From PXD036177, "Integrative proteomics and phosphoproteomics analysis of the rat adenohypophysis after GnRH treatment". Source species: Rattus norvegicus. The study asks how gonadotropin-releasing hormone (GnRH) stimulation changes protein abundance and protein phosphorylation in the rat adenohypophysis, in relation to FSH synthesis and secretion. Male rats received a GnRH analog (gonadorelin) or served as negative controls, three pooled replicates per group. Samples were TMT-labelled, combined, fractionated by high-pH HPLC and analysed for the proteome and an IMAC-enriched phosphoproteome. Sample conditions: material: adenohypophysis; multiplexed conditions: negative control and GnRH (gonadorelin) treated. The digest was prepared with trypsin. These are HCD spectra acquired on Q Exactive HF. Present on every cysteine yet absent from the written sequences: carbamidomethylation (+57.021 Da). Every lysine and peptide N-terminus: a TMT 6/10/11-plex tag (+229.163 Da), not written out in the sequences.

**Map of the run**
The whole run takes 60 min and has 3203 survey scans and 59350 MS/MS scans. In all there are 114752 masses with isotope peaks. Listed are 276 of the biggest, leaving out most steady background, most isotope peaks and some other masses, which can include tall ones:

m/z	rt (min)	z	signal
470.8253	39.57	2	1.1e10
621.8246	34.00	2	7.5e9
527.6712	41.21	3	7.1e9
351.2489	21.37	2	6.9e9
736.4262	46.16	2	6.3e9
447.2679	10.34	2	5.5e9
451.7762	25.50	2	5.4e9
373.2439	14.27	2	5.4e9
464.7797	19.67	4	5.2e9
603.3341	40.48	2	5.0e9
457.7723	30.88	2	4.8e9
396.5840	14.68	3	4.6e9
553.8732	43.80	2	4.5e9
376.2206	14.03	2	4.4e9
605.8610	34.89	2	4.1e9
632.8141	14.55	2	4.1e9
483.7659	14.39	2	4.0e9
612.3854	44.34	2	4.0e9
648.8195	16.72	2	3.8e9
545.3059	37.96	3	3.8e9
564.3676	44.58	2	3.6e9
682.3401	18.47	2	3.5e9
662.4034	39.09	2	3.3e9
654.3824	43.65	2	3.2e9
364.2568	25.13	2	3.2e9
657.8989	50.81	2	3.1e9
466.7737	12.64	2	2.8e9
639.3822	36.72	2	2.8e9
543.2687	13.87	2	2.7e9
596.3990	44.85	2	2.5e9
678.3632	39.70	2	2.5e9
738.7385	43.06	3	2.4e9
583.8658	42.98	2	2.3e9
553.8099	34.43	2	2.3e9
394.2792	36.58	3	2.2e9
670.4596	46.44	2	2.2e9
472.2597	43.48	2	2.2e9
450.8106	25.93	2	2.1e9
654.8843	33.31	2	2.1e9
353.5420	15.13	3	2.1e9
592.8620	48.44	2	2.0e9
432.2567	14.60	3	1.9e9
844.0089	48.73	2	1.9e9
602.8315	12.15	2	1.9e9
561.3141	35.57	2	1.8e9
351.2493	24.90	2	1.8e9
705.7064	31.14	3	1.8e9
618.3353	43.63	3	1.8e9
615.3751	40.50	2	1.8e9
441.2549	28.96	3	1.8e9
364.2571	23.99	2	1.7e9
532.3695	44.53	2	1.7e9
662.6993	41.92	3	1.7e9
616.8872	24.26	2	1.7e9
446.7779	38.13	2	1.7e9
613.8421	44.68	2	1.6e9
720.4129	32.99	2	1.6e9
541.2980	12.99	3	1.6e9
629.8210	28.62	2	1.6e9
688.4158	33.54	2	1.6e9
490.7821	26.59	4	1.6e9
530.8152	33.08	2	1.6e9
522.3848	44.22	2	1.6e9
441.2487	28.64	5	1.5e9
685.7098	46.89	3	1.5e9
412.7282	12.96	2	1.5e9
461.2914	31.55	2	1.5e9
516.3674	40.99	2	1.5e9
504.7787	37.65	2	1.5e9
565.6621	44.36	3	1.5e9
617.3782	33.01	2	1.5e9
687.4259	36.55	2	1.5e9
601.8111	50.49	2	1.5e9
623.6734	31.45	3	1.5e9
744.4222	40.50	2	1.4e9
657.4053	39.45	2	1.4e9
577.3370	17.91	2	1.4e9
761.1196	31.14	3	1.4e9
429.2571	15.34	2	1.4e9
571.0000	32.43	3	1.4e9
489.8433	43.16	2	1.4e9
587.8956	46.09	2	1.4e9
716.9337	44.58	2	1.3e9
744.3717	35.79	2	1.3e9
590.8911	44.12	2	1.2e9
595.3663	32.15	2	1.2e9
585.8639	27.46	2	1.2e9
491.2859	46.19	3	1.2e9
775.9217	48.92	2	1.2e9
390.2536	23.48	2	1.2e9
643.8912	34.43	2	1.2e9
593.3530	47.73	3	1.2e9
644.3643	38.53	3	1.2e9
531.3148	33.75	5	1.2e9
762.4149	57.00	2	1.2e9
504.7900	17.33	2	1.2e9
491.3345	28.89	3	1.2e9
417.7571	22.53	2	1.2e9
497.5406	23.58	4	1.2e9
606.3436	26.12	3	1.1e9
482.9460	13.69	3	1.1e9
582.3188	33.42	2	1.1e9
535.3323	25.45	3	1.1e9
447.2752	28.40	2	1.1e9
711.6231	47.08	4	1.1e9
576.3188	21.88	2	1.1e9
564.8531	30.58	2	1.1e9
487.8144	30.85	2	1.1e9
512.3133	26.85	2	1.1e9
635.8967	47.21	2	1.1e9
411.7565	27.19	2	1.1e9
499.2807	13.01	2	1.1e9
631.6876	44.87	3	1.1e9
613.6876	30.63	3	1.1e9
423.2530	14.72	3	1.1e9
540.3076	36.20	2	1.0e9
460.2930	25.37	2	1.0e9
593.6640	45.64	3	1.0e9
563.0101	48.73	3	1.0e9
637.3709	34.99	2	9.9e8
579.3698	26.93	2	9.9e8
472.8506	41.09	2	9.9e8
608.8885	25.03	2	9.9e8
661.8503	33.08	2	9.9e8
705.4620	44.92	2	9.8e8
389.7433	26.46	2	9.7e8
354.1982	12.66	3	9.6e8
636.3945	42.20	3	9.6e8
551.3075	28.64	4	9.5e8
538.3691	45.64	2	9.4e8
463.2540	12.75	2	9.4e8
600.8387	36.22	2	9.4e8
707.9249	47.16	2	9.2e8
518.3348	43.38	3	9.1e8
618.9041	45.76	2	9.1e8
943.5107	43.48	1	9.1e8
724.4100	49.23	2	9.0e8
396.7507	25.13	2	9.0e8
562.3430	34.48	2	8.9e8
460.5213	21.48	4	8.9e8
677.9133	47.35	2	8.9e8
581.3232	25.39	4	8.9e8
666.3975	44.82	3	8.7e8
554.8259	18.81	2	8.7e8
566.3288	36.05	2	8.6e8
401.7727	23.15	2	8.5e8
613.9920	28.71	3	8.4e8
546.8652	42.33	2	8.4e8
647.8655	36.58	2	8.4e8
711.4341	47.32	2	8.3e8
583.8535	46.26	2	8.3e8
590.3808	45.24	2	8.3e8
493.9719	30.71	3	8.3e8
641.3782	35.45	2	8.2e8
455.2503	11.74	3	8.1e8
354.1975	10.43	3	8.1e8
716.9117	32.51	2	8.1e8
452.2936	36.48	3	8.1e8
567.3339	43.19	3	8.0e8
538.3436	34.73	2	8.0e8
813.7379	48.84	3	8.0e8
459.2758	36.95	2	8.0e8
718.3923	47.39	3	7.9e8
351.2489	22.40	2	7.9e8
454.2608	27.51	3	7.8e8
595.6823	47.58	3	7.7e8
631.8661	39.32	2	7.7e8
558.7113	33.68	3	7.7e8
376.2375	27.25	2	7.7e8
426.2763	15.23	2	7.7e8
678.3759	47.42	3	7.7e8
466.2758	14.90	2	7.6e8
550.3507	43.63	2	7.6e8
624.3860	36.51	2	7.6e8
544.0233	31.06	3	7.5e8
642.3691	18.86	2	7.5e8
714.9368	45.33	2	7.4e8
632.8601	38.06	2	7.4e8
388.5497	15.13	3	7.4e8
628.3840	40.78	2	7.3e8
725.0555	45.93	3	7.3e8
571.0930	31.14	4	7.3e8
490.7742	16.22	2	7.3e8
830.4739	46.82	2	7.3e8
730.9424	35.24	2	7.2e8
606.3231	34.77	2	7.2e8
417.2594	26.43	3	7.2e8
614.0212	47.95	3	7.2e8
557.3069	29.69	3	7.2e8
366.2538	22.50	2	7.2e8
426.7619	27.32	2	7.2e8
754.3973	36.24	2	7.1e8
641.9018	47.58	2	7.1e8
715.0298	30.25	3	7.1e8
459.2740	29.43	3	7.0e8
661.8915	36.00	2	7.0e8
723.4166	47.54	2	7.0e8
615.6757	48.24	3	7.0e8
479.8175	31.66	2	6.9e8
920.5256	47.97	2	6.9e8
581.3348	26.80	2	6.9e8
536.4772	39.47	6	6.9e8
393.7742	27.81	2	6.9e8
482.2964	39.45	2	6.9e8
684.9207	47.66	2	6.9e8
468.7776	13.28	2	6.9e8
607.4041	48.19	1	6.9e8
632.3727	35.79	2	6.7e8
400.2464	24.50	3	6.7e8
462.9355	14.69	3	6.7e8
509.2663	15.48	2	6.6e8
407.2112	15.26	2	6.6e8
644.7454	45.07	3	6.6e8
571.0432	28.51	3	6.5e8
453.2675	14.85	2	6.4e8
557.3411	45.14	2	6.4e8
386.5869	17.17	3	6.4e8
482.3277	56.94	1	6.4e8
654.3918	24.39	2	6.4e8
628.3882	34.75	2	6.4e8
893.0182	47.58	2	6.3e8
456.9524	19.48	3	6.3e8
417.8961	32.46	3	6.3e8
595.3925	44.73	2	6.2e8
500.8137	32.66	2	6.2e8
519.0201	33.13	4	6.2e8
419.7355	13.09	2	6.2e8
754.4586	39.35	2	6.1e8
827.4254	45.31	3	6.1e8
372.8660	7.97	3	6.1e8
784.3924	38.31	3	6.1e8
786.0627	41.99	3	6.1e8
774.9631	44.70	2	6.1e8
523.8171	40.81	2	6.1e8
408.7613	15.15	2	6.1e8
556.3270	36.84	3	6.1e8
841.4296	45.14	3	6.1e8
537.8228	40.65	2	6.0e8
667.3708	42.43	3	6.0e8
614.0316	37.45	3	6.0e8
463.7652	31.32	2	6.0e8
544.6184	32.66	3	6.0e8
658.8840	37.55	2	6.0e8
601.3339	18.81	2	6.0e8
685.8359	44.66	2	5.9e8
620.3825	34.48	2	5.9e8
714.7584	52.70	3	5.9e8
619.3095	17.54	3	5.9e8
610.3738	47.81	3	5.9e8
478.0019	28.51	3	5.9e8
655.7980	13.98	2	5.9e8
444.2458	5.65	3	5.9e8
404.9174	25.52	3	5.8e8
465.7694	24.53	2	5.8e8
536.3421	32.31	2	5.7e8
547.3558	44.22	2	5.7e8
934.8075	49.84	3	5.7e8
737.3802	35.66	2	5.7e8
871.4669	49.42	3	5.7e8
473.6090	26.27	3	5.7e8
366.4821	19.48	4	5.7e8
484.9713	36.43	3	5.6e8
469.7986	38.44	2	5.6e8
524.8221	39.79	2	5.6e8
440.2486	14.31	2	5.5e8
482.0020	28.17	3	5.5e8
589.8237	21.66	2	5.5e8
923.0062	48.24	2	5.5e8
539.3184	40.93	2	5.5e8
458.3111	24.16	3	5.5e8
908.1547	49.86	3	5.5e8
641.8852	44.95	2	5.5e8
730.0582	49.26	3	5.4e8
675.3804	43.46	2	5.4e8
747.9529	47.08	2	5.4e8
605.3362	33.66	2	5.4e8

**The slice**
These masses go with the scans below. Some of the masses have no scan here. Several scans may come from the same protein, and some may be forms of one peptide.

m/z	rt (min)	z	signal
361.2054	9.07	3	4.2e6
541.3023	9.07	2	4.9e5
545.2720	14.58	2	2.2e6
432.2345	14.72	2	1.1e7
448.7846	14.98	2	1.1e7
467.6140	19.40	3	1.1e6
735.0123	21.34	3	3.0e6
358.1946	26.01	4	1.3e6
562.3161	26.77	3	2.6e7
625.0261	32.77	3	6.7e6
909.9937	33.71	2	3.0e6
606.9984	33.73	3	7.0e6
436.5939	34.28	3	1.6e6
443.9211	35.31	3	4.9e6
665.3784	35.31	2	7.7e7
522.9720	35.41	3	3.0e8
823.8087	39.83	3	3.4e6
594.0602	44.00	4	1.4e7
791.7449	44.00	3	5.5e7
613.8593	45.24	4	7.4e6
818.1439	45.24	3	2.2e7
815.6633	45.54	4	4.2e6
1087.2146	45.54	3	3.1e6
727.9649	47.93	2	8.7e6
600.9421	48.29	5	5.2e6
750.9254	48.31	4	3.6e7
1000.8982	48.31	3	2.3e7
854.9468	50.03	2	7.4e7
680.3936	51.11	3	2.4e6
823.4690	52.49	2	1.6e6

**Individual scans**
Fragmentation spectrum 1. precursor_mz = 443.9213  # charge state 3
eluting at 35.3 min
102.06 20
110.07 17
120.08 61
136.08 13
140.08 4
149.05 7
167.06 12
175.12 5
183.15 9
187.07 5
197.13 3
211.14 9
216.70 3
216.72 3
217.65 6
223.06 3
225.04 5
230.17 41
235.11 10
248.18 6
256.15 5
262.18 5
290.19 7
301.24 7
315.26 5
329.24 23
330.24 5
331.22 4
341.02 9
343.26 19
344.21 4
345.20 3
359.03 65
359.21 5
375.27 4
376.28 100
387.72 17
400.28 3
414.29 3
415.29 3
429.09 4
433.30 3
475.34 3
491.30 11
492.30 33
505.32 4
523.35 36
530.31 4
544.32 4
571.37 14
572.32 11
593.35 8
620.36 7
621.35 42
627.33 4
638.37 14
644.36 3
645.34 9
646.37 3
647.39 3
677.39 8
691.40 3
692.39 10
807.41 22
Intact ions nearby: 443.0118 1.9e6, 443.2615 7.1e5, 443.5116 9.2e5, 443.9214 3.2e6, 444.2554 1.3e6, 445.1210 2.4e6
First choice: VYEADFK
Est. probability: 98%
Close rivals: nothing close
Source protein: Transcription factor A, mitochondrial (Tfam, Q91ZW1)
Peak annotations: 376.28: y1, 523.35: y2, 262.18: y2++, 638.37: y3, 329.24: b1, 492.30: b2, 621.35: b3, 692.39: b4, 807.41: b5, 620.36: y3-H2O, 691.40: y4-H2O, 301.24: a1, 593.35: a3, 187.07: internal-AD, 102.06: E immonium, 120.08: F immonium, 136.08: Y immonium, 230.17: intact tag

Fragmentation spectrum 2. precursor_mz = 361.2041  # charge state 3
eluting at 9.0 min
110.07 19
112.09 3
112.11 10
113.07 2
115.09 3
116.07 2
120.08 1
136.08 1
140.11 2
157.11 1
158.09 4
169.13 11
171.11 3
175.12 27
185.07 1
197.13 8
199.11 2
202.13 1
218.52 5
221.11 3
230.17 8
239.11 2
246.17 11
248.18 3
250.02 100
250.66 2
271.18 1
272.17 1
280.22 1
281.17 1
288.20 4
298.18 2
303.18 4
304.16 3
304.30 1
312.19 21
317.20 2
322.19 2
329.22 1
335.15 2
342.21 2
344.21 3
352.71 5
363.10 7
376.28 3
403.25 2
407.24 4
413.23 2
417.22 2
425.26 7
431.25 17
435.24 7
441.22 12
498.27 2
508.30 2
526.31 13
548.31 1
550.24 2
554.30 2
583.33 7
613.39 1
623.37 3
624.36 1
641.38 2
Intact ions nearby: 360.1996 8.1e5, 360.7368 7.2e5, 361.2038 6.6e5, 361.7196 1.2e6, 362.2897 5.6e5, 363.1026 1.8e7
First choice: NSPLHER
Est. probability: 99%
Close rivals: nothing close
Source protein: Vitamin K-dependent gamma-carboxylase (Ggcx, O88496)
Peak annotations: 175.12: y1, 304.16: y2, 441.22: y3, 221.11: y3++, 344.21: b1, 431.25: b2, 641.38: b4, 157.11: y1-H2O, 158.09: y1-NH3, 413.23: b2-H2O, 624.36: b4-NH3, 403.25: a2, 613.39: a4, 298.18: internal-SPL, 435.24: internal-SPLH, 110.07: H immonium, 112.09: R-NH3 immonium, 230.17: intact tag

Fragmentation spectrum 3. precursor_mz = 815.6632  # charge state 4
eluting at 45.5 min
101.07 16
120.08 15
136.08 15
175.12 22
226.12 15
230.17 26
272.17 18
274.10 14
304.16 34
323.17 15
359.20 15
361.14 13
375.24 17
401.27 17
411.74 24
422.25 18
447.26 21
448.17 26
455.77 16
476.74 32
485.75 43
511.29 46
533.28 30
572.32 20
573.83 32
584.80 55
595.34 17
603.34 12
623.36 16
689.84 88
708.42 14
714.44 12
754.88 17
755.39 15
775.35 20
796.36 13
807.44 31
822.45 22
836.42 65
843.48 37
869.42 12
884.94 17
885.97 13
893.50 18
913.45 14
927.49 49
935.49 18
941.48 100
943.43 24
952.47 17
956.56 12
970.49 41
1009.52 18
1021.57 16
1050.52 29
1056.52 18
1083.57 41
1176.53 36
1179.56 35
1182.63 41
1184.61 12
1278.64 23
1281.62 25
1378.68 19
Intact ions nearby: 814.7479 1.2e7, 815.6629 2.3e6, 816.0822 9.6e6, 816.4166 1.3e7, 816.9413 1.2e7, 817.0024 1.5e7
First choice: ENVPEDSRPPTGYPLPPQIFNESQYR
Est. probability: 90%
Close rivals: nothing close
Source protein: SH3 domain-binding glutamic acid-rich-like protein 1 (Sh3bgrl, A0A8I6GHH3)
Peak annotations: 175.12: y1, 796.36: y6, 943.43: y7, 1056.52: y8, 1281.62: y10, 1378.68: y11, 689.84: y11++, 572.32: b3, 913.45: b6, 754.88: b12++, 836.42: b13++, 884.94: b14++, 941.48: b15++, 323.17: internal-PPQ, 101.07: Q immonium, 120.08: F immonium, 136.08: Y immonium, 230.17: intact tag

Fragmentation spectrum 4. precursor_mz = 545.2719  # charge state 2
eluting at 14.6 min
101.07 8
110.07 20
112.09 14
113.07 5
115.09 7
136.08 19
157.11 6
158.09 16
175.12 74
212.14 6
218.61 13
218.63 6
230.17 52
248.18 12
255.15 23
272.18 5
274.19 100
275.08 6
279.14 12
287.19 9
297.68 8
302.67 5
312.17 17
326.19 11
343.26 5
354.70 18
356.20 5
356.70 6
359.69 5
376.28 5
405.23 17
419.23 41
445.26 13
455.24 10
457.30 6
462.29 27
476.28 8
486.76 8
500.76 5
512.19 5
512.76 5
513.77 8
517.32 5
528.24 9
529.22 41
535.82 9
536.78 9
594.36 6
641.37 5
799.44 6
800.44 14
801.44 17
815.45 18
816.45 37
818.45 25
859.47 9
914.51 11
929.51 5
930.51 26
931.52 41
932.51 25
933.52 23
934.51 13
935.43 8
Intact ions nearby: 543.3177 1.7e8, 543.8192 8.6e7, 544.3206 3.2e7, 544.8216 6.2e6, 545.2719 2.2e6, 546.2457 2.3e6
First choice: no confident match

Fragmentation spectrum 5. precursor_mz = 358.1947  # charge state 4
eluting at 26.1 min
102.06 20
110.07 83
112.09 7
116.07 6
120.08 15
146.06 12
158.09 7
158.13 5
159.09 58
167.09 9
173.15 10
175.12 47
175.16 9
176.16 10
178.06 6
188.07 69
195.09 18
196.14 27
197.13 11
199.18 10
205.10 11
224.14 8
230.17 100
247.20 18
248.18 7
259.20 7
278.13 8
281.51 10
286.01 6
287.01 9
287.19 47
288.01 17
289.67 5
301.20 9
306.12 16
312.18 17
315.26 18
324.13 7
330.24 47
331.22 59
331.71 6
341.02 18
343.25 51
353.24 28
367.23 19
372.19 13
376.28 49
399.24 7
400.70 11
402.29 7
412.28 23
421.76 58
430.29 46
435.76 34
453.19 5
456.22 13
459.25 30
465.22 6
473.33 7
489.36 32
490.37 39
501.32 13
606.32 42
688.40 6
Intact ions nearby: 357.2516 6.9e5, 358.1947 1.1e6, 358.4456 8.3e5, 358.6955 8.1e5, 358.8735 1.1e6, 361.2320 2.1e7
First choice: LSAEGHFFHR
Est. probability: 99%
Close rivals: nothing close
Source protein: [F-actin]-monooxygenase MICAL2 (Mical2, D4A1F2)
Peak annotations: 175.12: y1, 312.18: y2, 459.25: y3, 606.32: y4, 372.19: y5++, 400.70: y6++, 465.22: y7++, 343.25: b1, 430.29: b2, 501.32: b3, 158.09: y1-NH3, 456.22: y7-H2O++, 412.28: b2-H2O, 315.26: a1, 402.29: a2, 473.33: a3, 306.12: internal-EGH-H2O, 324.13: internal-EGH, 102.06: E immonium, 110.07: H immonium, 112.09: R-NH3 immonium, 120.08: F immonium, 230.17: intact tag

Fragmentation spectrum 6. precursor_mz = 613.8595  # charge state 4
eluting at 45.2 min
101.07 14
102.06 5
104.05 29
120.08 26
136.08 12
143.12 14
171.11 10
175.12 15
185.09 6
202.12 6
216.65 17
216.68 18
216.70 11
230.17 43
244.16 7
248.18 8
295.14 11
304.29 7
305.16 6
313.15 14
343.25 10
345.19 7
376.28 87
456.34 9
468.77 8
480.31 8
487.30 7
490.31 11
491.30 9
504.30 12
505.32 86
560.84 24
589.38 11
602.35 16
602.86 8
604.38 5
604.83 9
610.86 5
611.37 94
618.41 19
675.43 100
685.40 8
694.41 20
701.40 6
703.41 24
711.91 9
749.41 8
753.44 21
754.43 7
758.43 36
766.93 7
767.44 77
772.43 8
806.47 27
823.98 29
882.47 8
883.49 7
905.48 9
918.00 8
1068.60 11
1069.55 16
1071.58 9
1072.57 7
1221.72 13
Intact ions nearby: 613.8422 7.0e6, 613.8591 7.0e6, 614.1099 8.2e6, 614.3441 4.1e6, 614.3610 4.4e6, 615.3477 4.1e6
First choice: YKEQLTPSQLMGLEK
Est. probability: 99%
Close rivals: nothing close
Source protein: Transcription factor A, mitochondrial (Tfam, Q91ZW1)
Peak annotations: 376.28: y1, 505.32: y2, 618.41: y3, 675.43: y4, 806.47: y5, 504.30: b4++, 560.84: b5++, 1221.72: b6, 611.37: b6++, 703.41: b8++, 767.44: b9++, 823.98: b10++, 918.00: b12++, 487.30: y2-H2O, 244.16: y2-H2O++, 602.86: b6-NH3++, 694.41: b8-H2O++, 758.43: b9-H2O++, 143.12: internal-GL-CO, 171.11: internal-GL, 185.09: internal-PS, 295.14: internal-PSQ-H2O, 313.15: internal-PSQ, 101.07: Q immonium, 102.06: E immonium, 104.05: M immonium, 136.08: Y immonium, 230.17: intact tag

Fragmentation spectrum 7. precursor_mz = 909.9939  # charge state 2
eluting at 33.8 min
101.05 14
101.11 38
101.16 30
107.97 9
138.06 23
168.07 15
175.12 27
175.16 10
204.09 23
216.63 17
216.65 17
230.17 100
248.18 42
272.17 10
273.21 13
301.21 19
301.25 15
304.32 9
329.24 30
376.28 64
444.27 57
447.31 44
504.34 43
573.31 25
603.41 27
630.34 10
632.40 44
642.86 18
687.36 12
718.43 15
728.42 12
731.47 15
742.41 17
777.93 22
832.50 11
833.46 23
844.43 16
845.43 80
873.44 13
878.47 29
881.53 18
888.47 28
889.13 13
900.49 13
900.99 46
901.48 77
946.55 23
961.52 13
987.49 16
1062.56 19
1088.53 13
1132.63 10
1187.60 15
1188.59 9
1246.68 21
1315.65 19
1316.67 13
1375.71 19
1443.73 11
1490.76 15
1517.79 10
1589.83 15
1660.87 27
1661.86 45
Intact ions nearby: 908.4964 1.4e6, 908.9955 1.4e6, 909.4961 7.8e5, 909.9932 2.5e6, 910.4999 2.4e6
First choice: VDEGGWNTVQGAK
Est. probability: 99%
Close rivals: nothing close
Source protein: Eukaryotic translation initiation factor 4 gamma, 3 (Eif4g3, A0A8I6A378)
Peak annotations: 376.28: y1, 447.31: y2, 504.34: y3, 632.40: y4, 731.47: y5, 832.50: y6, 946.55: y7, 1132.63: y8, 1246.68: y10, 1375.71: y11, 1490.76: y12, 329.24: b1, 444.27: b2, 573.31: b3, 630.34: b4, 687.36: b5, 873.44: b6, 987.49: b7, 1088.53: b8, 1187.60: b9, 1315.65: b10, 1443.73: b12, 301.25: a1, 900.99: precursor-H2O++, 901.48: precursor-NH3++, 230.17: intact tag

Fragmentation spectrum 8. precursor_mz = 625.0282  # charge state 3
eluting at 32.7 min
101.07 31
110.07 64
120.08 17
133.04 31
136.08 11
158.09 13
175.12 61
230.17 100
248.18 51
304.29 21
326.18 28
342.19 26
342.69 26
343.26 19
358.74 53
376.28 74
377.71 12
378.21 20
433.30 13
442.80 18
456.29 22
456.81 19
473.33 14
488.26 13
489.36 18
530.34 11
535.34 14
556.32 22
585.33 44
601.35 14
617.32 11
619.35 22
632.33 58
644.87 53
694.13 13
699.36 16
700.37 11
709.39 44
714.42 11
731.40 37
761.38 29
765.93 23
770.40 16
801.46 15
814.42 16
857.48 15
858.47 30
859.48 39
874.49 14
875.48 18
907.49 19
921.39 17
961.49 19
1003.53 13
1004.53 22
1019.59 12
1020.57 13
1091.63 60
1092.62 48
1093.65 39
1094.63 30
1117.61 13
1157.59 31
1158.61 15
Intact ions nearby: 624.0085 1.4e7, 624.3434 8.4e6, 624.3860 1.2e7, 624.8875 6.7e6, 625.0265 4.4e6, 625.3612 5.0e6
First choice: KEPVFNDELPAR
Est. probability: 99%
Close rivals: nothing close
Source protein: Flavin-containing monooxygenase 3 (Fmo3, Q9EQ76)
Peak annotations: 175.12: y1, 456.29: y4, 585.33: y5, 700.37: y6, 814.42: y7, 961.49: y8, 1157.59: y10, 358.74: b2++, 456.81: b4++, 530.34: b5++, 644.87: b7++, 709.39: b8++, 765.93: b9++, 158.09: y1-NH3, 326.18: y3-NH3, 619.35: precursor-NH3+++, 120.08: F immonium, 230.17: intact tag

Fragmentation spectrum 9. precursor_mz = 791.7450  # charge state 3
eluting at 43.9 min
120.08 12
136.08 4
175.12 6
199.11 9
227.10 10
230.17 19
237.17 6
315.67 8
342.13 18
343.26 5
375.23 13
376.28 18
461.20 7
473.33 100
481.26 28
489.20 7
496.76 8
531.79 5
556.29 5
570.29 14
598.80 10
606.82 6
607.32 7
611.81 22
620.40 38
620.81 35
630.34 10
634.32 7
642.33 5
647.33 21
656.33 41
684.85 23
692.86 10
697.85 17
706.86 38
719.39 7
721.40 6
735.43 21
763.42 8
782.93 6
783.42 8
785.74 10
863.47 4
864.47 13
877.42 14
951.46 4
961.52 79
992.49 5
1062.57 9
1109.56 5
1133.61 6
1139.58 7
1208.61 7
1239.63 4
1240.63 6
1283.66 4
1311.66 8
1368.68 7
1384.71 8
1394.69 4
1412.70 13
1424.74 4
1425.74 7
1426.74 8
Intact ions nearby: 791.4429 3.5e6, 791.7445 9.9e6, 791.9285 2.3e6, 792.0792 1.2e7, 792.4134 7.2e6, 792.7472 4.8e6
First choice: REDGGFTFTATPEDFPK
Est. probability: 99%
Close rivals: nothing close
Source protein: Transducin beta-like protein 2 (Tbl2, A6J0E6)
Peak annotations: 376.28: y1, 473.33: y2, 237.17: y2++, 620.40: y3, 735.43: y4, 864.47: y5, 961.52: y6, 481.26: y6++, 1062.57: y7, 531.79: y7++, 1133.61: y8, 630.34: b3, 315.67: b3++, 992.49: b7, 496.76: b7++, 1139.58: b8, 570.29: b8++, 1240.63: b9, 620.81: b9++, 1311.66: b10, 656.33: b10++, 1412.70: b11, 706.86: b11++, 877.42: b14++, 611.81: b9-H2O++, 647.33: b10-H2O++, 1394.69: b11-H2O, 697.85: b11-H2O++, 1283.66: a10, 1384.71: a11, 785.74: precursor-H2O+++, 199.11: internal-TP, 227.10: internal-PE, 342.13: internal-PED, 489.20: internal-PEDF, 120.08: F immonium, 230.17: intact tag

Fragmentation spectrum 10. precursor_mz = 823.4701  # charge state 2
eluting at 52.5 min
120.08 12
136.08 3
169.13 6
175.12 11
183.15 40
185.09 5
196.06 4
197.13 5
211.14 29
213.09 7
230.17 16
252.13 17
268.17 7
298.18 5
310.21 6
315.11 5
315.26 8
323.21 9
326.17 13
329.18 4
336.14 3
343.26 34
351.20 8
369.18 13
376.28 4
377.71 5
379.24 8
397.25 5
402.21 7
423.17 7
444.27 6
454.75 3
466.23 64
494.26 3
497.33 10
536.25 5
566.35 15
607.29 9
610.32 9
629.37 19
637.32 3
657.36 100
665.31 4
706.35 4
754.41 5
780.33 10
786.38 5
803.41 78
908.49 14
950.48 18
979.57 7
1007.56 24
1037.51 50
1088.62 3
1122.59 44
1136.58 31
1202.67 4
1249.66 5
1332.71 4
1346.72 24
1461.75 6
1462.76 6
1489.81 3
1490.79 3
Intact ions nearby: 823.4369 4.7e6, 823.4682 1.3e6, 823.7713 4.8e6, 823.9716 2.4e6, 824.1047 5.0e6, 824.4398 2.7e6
First choice: VDIVQAVWSPFR
Est. probability: 60%
Close rivals: nothing close
Source protein: Vitamin K-dependent gamma-carboxylase (Ggcx, O88496), if the peptide is right
Peak annotations: 175.12: y1, 1202.67: y10, 444.27: b2, 402.21: y3-NH3, 120.08: F immonium, 230.17: intact tag

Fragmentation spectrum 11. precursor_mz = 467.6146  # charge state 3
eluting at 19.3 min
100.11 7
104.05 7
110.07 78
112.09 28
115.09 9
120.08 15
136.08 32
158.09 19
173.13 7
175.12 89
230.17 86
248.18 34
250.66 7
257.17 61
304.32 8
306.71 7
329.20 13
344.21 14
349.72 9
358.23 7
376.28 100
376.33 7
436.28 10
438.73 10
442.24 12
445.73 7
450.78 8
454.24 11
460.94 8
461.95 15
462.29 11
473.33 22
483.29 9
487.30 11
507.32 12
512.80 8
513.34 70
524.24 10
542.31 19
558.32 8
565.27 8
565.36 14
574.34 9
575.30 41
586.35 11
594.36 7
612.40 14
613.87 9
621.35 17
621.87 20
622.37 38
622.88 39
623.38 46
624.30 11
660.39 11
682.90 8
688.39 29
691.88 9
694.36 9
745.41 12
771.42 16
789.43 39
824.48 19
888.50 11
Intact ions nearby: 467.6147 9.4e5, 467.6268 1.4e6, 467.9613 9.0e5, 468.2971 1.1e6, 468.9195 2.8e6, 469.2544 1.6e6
First choice: NSSGLTVHK
Est. probability: 99%
Close rivals: nothing close
Source protein: Zinc finger protein 62 (Zfp62, A0A8I6GD67)
Peak annotations: 376.28: y1, 513.34: y2, 257.17: y2++, 612.40: y3, 306.71: y3++, 344.21: b1, 575.30: b4, 688.39: b5, 789.43: b6, 888.50: b7, 771.42: b6-H2O, 660.39: a5, 110.07: H immonium, 230.17: intact tag

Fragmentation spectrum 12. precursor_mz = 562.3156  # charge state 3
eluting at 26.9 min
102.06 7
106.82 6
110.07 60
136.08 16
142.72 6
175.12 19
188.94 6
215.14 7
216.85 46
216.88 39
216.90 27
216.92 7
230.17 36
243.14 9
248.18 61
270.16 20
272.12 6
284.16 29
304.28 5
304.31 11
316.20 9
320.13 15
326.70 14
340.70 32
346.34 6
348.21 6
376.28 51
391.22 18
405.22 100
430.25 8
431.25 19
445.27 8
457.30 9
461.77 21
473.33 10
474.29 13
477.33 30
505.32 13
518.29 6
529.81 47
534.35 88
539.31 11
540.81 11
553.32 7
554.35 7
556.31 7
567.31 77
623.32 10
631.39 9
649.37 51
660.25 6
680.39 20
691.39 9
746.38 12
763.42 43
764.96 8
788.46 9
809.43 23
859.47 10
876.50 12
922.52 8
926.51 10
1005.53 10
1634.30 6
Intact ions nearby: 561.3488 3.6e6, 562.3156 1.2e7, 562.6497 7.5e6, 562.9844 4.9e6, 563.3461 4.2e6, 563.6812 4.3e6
First choice: no confident match

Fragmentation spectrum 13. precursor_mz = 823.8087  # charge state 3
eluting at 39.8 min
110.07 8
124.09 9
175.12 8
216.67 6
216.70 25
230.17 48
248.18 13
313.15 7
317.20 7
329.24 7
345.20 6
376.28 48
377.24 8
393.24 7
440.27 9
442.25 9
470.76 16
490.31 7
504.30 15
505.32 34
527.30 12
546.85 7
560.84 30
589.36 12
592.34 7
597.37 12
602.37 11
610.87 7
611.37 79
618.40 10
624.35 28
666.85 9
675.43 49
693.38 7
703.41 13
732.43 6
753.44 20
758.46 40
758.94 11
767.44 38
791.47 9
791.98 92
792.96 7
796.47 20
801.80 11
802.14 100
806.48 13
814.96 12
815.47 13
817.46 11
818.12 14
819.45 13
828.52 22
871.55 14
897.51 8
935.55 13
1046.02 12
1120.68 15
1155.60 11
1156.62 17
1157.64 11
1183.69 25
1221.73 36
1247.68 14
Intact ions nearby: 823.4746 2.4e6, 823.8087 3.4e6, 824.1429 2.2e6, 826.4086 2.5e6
First choice: YKEQLTPSQLM(+15.99)GLEK at M+1
Est. probability: 99%
Close rivals: nothing close
Source protein: Transcription factor A, mitochondrial (Tfam, Q91ZW1)
Peak annotations: 376.28: y1, 505.32: y2, 618.40: y3, 675.43: y4, 935.55: y6, 1247.68: y9, 624.35: y9++, 393.24: b1, 440.27: b3++, 504.30: b4++, 1120.68: b5, 560.84: b5++, 1221.73: b6, 611.37: b6++, 703.41: b8++, 767.44: b9++, 897.51: b11++, 758.46: y5-CH4SO, 871.55: y6-CH4SO, 1183.69: y9-CH4SO, 602.37: b6-H2O++, 815.47: b10-NH3++, 802.14: precursor-CH4SO+++, 313.15: internal-PSQ, 230.17: intact tag

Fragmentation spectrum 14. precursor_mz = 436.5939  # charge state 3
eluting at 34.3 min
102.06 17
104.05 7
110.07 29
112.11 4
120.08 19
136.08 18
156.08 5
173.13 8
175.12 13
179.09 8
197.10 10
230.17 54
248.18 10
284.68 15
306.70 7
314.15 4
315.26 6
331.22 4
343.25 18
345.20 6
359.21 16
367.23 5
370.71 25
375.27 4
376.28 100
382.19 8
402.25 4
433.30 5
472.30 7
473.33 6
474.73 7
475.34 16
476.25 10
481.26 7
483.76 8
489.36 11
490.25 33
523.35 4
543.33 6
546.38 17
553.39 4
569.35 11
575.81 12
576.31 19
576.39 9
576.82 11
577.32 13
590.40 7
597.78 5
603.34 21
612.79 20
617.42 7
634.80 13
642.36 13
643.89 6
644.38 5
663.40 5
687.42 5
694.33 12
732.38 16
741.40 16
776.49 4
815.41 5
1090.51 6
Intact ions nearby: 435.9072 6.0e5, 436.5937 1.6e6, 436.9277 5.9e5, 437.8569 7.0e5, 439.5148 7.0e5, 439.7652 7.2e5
First choice: EMLETVK
Est. probability: 98%
Close rivals: nothing close
Source protein: Eukaryotic translation initiation factor 4 gamma, 3 (Eif4g3, A0A8I6A378)
Peak annotations: 376.28: y1, 475.34: y2, 576.39: y3, 359.21: b1, 490.25: b2, 603.34: b3, 732.38: b4, 687.42: y4-H2O, 815.41: b5-H2O, 331.22: a1, 102.06: E immonium, 104.05: M immonium, 230.17: intact tag

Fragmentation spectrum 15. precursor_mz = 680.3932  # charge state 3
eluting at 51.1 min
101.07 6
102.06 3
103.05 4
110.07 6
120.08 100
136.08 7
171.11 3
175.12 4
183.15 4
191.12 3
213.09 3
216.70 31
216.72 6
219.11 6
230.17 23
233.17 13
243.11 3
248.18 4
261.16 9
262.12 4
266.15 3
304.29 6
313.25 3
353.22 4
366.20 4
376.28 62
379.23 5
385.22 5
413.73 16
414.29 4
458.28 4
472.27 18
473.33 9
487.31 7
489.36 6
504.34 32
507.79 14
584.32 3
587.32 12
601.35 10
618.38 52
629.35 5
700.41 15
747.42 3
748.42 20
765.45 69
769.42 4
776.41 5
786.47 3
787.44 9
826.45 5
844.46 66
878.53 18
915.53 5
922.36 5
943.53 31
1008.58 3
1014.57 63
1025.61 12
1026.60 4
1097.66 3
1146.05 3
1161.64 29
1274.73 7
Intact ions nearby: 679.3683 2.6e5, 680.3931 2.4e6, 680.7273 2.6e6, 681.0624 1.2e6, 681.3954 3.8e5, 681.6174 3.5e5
First choice: VEEISGVAFIFNQK
Est. probability: 99%
Close rivals: nothing close
Source protein: [F-actin]-monooxygenase MICAL2 (Mical2, D4A1F2)
Peak annotations: 376.28: y1, 504.34: y2, 618.38: y3, 765.45: y4, 878.53: y5, 1025.61: y6, 458.28: b2, 587.32: b3, 700.41: b4, 787.44: b5, 844.46: b6, 943.53: b7, 1014.57: b8, 1161.64: b9, 1274.73: b10, 487.31: y2-NH3, 601.35: y3-NH3, 748.42: y4-NH3, 1008.58: y6-NH3, 826.45: b6-H2O, 915.53: a7, 171.11: internal-VA, 191.12: internal-AF-CO, 219.11: internal-AF, 233.17: internal-FI-CO, 243.11: internal-NQ, 261.16: internal-FI, 262.12: internal-FN, 101.07: Q immonium, 102.06: E immonium, 120.08: F immonium, 230.17: intact tag

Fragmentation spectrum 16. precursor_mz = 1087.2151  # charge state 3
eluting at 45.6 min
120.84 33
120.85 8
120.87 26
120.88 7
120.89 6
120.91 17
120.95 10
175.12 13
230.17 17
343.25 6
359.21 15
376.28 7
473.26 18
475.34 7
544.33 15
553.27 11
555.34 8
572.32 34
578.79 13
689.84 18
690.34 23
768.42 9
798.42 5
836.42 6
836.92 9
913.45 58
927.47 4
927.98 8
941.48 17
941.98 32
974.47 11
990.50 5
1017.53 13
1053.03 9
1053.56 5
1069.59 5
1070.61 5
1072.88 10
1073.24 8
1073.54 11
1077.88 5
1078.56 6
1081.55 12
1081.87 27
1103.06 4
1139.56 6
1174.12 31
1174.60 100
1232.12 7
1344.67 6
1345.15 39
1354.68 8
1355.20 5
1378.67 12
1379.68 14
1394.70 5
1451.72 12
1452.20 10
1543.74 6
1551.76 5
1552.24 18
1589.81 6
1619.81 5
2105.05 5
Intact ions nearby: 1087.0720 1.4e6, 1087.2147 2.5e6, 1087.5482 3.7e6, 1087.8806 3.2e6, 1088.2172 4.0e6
Same neutral mass as scan 3, at another charge and at about the same time. Shared peaks include scan 3's b3, b6, b13++, b15++, y1, y11 and y11++.
First choice: ENVPEDSRPPTGYPLPPQIFNESQYR
Est. probability: 90%
Close rivals: nothing close
Source protein: SH3 domain-binding glutamic acid-rich-like protein 1 (Sh3bgrl, A0A8I6GHH3)
Peak annotations: 175.12: y1, 553.27: y4, 1378.67: y11, 689.84: y11++, 1344.67: y23++, 359.21: b1, 473.26: b2, 572.32: b3, 798.42: b5, 913.45: b6, 578.79: b8++, 1451.72: b11, 836.42: b13++, 941.48: b15++, 1139.56: b8-NH3, 544.33: a3, 1081.55: precursor-NH3+++, 230.17: intact tag, 690.34: y11++ isotope, 836.92: b13++ isotope, 941.98: b15++ isotope, 1081.87: precursor-NH3+++ isotope, 1379.68: y11 isotope

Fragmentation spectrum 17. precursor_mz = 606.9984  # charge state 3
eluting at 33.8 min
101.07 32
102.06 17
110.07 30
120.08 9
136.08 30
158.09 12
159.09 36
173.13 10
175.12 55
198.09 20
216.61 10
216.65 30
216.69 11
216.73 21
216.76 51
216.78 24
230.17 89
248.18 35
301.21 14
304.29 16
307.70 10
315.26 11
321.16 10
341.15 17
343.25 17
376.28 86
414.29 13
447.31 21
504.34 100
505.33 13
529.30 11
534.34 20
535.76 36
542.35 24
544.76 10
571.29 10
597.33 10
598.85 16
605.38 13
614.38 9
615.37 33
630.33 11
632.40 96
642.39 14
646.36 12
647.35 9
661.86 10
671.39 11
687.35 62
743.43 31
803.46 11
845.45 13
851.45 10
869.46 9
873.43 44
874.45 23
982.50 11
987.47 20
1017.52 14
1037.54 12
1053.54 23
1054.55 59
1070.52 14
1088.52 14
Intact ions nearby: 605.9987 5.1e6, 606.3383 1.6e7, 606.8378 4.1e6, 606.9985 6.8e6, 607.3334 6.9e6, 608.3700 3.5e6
The same neutral mass as scan 7, in a different charge state and at about the same time. Recurring here: that scan's b5, b6, b7, b8, y1, y2, y3 and y4.
First choice: VDEGGWNTVQGAK
Est. probability: 99%
Close rivals: nothing close
Source protein: Eukaryotic translation initiation factor 4 gamma, 3 (Eif4g3, A0A8I6A378)
Peak annotations: 376.28: y1, 447.31: y2, 504.34: y3, 632.40: y4, 630.33: b4, 687.35: b5, 873.43: b6, 987.47: b7, 1088.52: b8, 614.38: y4-H2O, 615.37: y4-NH3, 1070.52: b8-H2O, 101.07: Q immonium, 102.06: E immonium, 159.09: W immonium, 230.17: intact tag

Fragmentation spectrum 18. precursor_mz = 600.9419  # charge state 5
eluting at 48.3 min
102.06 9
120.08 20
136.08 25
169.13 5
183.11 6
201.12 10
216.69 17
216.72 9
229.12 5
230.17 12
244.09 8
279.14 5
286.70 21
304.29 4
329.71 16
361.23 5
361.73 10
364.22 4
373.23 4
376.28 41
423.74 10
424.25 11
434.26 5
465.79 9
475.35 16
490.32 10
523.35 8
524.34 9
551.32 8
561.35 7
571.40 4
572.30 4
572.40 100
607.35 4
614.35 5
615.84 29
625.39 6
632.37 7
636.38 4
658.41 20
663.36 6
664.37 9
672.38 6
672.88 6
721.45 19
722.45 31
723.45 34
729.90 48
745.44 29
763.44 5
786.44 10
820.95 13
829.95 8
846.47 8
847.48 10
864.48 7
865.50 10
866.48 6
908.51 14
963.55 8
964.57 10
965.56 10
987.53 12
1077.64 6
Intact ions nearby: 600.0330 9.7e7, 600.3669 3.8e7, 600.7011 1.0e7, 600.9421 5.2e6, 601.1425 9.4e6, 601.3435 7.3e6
First choice: DKLDGNELDLSLSDLNEVPVK
Est. probability: 99%
Close rivals: nothing close
Source protein: Leucine-rich repeat-containing protein 59 (Lrrc59, Q5RJR8)
Peak annotations: 376.28: y1, 475.35: y2, 572.40: y3, 286.70: y3++, 465.79: b4++, 551.32: b6++, 615.84: b7++, 672.38: b8++, 729.90: b9++, 786.44: b10++, 829.95: b11++, 987.53: b14++, 763.44: y12-NH3++, 820.95: b11-H2O++, 102.06: E immonium, 230.17: intact tag, 672.88: b8++ isotope
Further peaks fit a co-eluting peptide: GFPTIYFSPANK/3 at m/z 600.68, with 434.26: b2, 490.32: y2, 561.35: y3, 658.41: y4, 745.44: b5, 908.51: b6

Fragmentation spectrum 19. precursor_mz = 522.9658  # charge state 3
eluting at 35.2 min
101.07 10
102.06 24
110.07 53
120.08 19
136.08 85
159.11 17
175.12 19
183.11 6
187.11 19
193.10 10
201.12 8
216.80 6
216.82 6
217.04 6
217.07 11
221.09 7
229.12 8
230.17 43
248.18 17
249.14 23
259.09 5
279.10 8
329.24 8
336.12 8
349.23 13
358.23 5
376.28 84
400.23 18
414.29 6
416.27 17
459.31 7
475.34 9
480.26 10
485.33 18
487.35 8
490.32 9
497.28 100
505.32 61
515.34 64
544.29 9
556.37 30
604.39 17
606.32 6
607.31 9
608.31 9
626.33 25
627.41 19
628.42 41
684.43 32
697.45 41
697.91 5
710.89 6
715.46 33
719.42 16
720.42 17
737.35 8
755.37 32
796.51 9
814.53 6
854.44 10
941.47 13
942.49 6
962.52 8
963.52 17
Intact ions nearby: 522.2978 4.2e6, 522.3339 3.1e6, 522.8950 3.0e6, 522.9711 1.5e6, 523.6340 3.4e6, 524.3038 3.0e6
First choice: not identified
Seems to contain ions of: ALAAAGYDVEK/3 at m/z 522.64, with 376.28: y1, 414.29: b2, 485.33: b3, 505.32: y2, 556.37: b4, 604.39: y3, 684.43: b6, 962.52: b8

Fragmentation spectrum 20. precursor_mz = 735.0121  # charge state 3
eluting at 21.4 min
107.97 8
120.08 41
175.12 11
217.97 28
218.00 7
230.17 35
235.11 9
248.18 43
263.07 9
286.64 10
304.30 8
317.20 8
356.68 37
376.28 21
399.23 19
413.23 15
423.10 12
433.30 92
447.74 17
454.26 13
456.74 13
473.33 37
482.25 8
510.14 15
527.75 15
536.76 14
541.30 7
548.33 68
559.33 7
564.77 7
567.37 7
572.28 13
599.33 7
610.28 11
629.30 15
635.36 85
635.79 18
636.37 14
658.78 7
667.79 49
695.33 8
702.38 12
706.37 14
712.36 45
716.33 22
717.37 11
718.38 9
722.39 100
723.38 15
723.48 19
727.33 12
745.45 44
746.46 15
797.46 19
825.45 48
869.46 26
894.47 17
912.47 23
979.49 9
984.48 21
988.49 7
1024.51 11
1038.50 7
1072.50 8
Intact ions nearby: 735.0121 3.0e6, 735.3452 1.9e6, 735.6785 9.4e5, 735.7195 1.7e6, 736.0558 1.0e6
First choice: SHSGNISCM(+15.99)DFSSN(+0.98)GK
Est. probability: 99%
Close rivals: nothing close
Source protein: Transducin beta-like protein 2 (Tbl2, A6J0E6)
Peak annotations: 376.28: y1, 433.30: y2, 548.33: y3, 635.36: y4, 722.39: y5, 869.46: y6, 984.48: y7, 317.20: b1, 454.26: b2, 541.30: b3, 712.36: b5, 356.68: b5++, 825.45: b6, 413.23: b6++, 912.47: b7, 456.74: b7++, 1072.50: b8, 536.76: b8++, 610.28: b9++, 667.79: b10++, 695.33: b5-NH3, 894.47: b7-H2O, 447.74: b7-H2O++, 527.75: b8-H2O++, 658.78: b10-H2O++, 235.11: internal-FS, 263.07: internal-M(+15.99)D, 423.10: internal-CM(+15.99)D, 510.14: internal-SCM(+15.99)D, 120.08: F immonium, 230.17: intact tag

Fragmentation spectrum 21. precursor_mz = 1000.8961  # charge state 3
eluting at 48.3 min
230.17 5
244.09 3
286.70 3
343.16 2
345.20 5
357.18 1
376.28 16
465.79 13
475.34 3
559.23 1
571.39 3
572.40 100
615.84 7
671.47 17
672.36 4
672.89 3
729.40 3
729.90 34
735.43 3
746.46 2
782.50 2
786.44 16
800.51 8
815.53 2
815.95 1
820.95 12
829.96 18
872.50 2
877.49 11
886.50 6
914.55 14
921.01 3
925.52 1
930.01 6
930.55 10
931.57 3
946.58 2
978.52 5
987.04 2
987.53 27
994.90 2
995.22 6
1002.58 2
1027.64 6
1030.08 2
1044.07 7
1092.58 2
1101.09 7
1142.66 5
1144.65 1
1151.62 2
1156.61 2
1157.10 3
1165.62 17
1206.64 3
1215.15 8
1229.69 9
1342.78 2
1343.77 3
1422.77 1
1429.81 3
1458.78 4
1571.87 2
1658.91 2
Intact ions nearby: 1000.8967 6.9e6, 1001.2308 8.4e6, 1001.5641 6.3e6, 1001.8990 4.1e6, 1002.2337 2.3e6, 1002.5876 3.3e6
Same neutral mass as scan 18, in a different charge state and at about the same time. The peaks in common include that scan's b9++, b10++, b11++, b14++, y1, y2, y3 and y3++.
First choice: DKLDGNELDLSLSDLNEVPVK
Est. probability: 99%
Close rivals: nothing close
Source protein: Leucine-rich repeat-containing protein 59 (Lrrc59, Q5RJR8)
Peak annotations: 376.28: y1, 475.34: y2, 572.40: y3, 286.70: y3++, 671.47: y4, 800.51: y5, 914.55: y6, 1027.64: y7, 1142.66: y8, 1229.69: y9, 1342.78: y10, 1429.81: y11, 345.20: b1, 815.53: b3, 465.79: b4++, 615.84: b7++, 1343.77: b8, 1458.78: b9, 729.90: b9++, 1571.87: b10, 786.44: b10++, 1658.91: b11, 829.96: b11++, 886.50: b12++, 930.01: b13++, 987.53: b14++, 1044.07: b15++, 1101.09: b16++, 1165.62: b17++, 1215.15: b18++, 782.50: y5-H2O, 820.95: b11-H2O++, 877.49: b12-H2O++, 921.01: b13-H2O++, 978.52: b14-H2O++, 1092.58: b16-NH3++, 1156.61: b17-H2O++, 1157.10: b17-NH3++, 1206.64: b18-NH3++, 994.90: precursor-H2O+++, 995.22: precursor-NH3+++, 244.09: internal-NE, 343.16: internal-DLN, 357.18: internal-NEL, 230.17: intact tag

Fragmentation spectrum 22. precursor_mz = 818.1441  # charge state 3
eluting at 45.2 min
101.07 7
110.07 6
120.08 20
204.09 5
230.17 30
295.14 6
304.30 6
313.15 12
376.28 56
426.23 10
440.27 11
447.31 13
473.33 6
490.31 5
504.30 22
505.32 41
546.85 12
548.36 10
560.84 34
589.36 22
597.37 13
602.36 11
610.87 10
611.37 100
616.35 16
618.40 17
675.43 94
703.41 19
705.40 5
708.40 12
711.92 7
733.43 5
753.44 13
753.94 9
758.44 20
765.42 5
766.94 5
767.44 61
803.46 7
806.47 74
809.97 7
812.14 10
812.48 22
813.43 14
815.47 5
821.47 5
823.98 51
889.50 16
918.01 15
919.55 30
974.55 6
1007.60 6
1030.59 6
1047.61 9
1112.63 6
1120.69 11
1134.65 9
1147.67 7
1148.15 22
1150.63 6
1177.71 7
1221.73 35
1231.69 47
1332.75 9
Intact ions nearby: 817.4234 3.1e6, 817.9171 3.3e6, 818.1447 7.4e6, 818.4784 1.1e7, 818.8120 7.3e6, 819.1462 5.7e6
Same neutral mass as scan 6, at another charge and at about the same time. Shared peaks include that scan's b9++, b10++, b12++, y1, y2, y3, y4 and y5.
First choice: YKEQLTPSQLMGLEK
Est. probability: 99%
Close rivals: nothing close
Source protein: Transcription factor A, mitochondrial (Tfam, Q91ZW1)
Peak annotations: 376.28: y1, 505.32: y2, 618.40: y3, 675.43: y4, 806.47: y5, 919.55: y6, 1047.61: y7, 1134.65: y8, 1231.69: y9, 616.35: y9++, 440.27: b3++, 1007.60: b4, 504.30: b4++, 560.84: b5++, 1221.73: b6, 611.37: b6++, 703.41: b8++, 767.44: b9++, 823.98: b10++, 889.50: b11++, 918.01: b12++, 974.55: b13++, 602.36: b6-H2O++, 758.44: b9-H2O++, 815.47: b10-NH3++, 812.14: precursor-H2O+++, 812.48: precursor-NH3+++, 295.14: internal-PSQ-H2O, 313.15: internal-PSQ, 101.07: Q immonium, 230.17: intact tag

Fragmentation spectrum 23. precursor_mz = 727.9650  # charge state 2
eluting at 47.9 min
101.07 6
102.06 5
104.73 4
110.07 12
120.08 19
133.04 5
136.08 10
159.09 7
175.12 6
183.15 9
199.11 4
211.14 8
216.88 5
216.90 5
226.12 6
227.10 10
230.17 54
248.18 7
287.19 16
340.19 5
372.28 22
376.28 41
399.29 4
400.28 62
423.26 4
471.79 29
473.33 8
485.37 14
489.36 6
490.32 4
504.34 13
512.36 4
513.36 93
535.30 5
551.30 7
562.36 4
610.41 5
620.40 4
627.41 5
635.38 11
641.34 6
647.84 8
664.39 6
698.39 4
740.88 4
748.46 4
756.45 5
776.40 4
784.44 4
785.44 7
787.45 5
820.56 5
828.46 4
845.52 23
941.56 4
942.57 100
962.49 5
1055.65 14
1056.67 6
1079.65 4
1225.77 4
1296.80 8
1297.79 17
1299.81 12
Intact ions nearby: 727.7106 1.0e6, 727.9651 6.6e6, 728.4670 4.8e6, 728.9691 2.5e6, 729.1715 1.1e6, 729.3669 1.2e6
First choice: GILPPLMQK
Est. probability: 99%
Close rivals: nothing close
Source protein: Mitochondrial nicotinamide adenine dinucleotide transporter SLC25A51 (Slc25a51, Q52KK3)
Peak annotations: 376.28: y1, 504.34: y2, 635.38: y3, 748.46: y4, 845.52: y5, 423.26: y5++, 942.57: y6, 471.79: y6++, 1055.65: y7, 287.19: b1, 400.28: b2, 513.36: b3, 610.41: b4, 820.56: b6, 1079.65: b8, 372.28: a2, 485.37: a3, 183.15: internal-LP-CO, 211.14: internal-LP, 101.07: Q immonium, 230.17: intact tag

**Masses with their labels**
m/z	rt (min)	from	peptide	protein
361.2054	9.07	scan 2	NSPLHER	Ggcx
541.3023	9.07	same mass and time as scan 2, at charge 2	NSPLHER	Ggcx
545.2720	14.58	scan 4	not assigned	-
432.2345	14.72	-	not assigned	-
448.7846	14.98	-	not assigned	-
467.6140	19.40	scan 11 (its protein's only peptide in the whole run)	NSSGLTVHK	Zfp62 (rests on one peptide)
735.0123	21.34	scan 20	SHSGNISCM(+15.99)DFSSN(+0.98)GK	Tbl2
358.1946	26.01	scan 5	LSAEGHFFHR	Mical2
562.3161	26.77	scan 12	not assigned	-
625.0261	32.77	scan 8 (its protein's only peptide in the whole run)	KEPVFNDELPAR	Fmo3 (rests on one peptide)
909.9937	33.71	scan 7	VDEGGWNTVQGAK	Eif4g3
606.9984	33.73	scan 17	VDEGGWNTVQGAK	Eif4g3
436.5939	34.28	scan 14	EMLETVK	Eif4g3
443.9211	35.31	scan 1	VYEADFK	Tfam
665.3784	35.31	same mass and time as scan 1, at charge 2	VYEADFK	Tfam
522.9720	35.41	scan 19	not assigned	-
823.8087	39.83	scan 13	YKEQLTPSQLM(+15.99)GLEK at M+1	Tfam
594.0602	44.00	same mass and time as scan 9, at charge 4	REDGGFTFTATPEDFPK	Tbl2
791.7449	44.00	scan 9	REDGGFTFTATPEDFPK	Tbl2
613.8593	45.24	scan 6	YKEQLTPSQLMGLEK	Tfam
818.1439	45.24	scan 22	YKEQLTPSQLMGLEK	Tfam
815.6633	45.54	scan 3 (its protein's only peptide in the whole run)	ENVPEDSRPPTGYPLPPQIFNESQYR	Sh3bgrl (rests on one peptide)
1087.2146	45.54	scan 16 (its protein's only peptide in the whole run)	ENVPEDSRPPTGYPLPPQIFNESQYR	Sh3bgrl (rests on one peptide)
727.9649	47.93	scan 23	GILPPLMQK	Slc25a51
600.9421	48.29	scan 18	DKLDGNELDLSLSDLNEVPVK	Lrrc59
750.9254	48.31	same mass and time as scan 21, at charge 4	DKLDGNELDLSLSDLNEVPVK	Lrrc59
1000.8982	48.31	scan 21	DKLDGNELDLSLSDLNEVPVK	Lrrc59
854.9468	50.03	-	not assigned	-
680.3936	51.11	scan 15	VEEISGVAFIFNQK	Mical2
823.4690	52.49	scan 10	VDIVQAVWSPFR (uncertain)	Ggcx, if the peptide is right

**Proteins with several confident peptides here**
- Scans 1, 6, 13 and 22: 2 peptides of Transcription factor A, mitochondrial (Tfam, Q91ZW1). These scans cover residues 97-103 and 116-130 of its 244 residues.
- Scans 5 and 15: 2 peptides of [F-actin]-monooxygenase MICAL2 (Mical2, D4A1F2). These scans cover residues 260-273 and 995-1004 of its 1948 residues.
- Scans 7, 14 and 17: 2 peptides of Eukaryotic translation initiation factor 4 gamma, 3 (Eif4g3, A0A8I6A378). These scans cover residues 1215-1227 and 1356-1362 of its 1769 residues.
- Scans 9 and 20: 2 peptides of Transducin beta-like protein 2 (Tbl2, A6J0E6). These scans cover residues 84-99 and 165-181 of its 442 residues.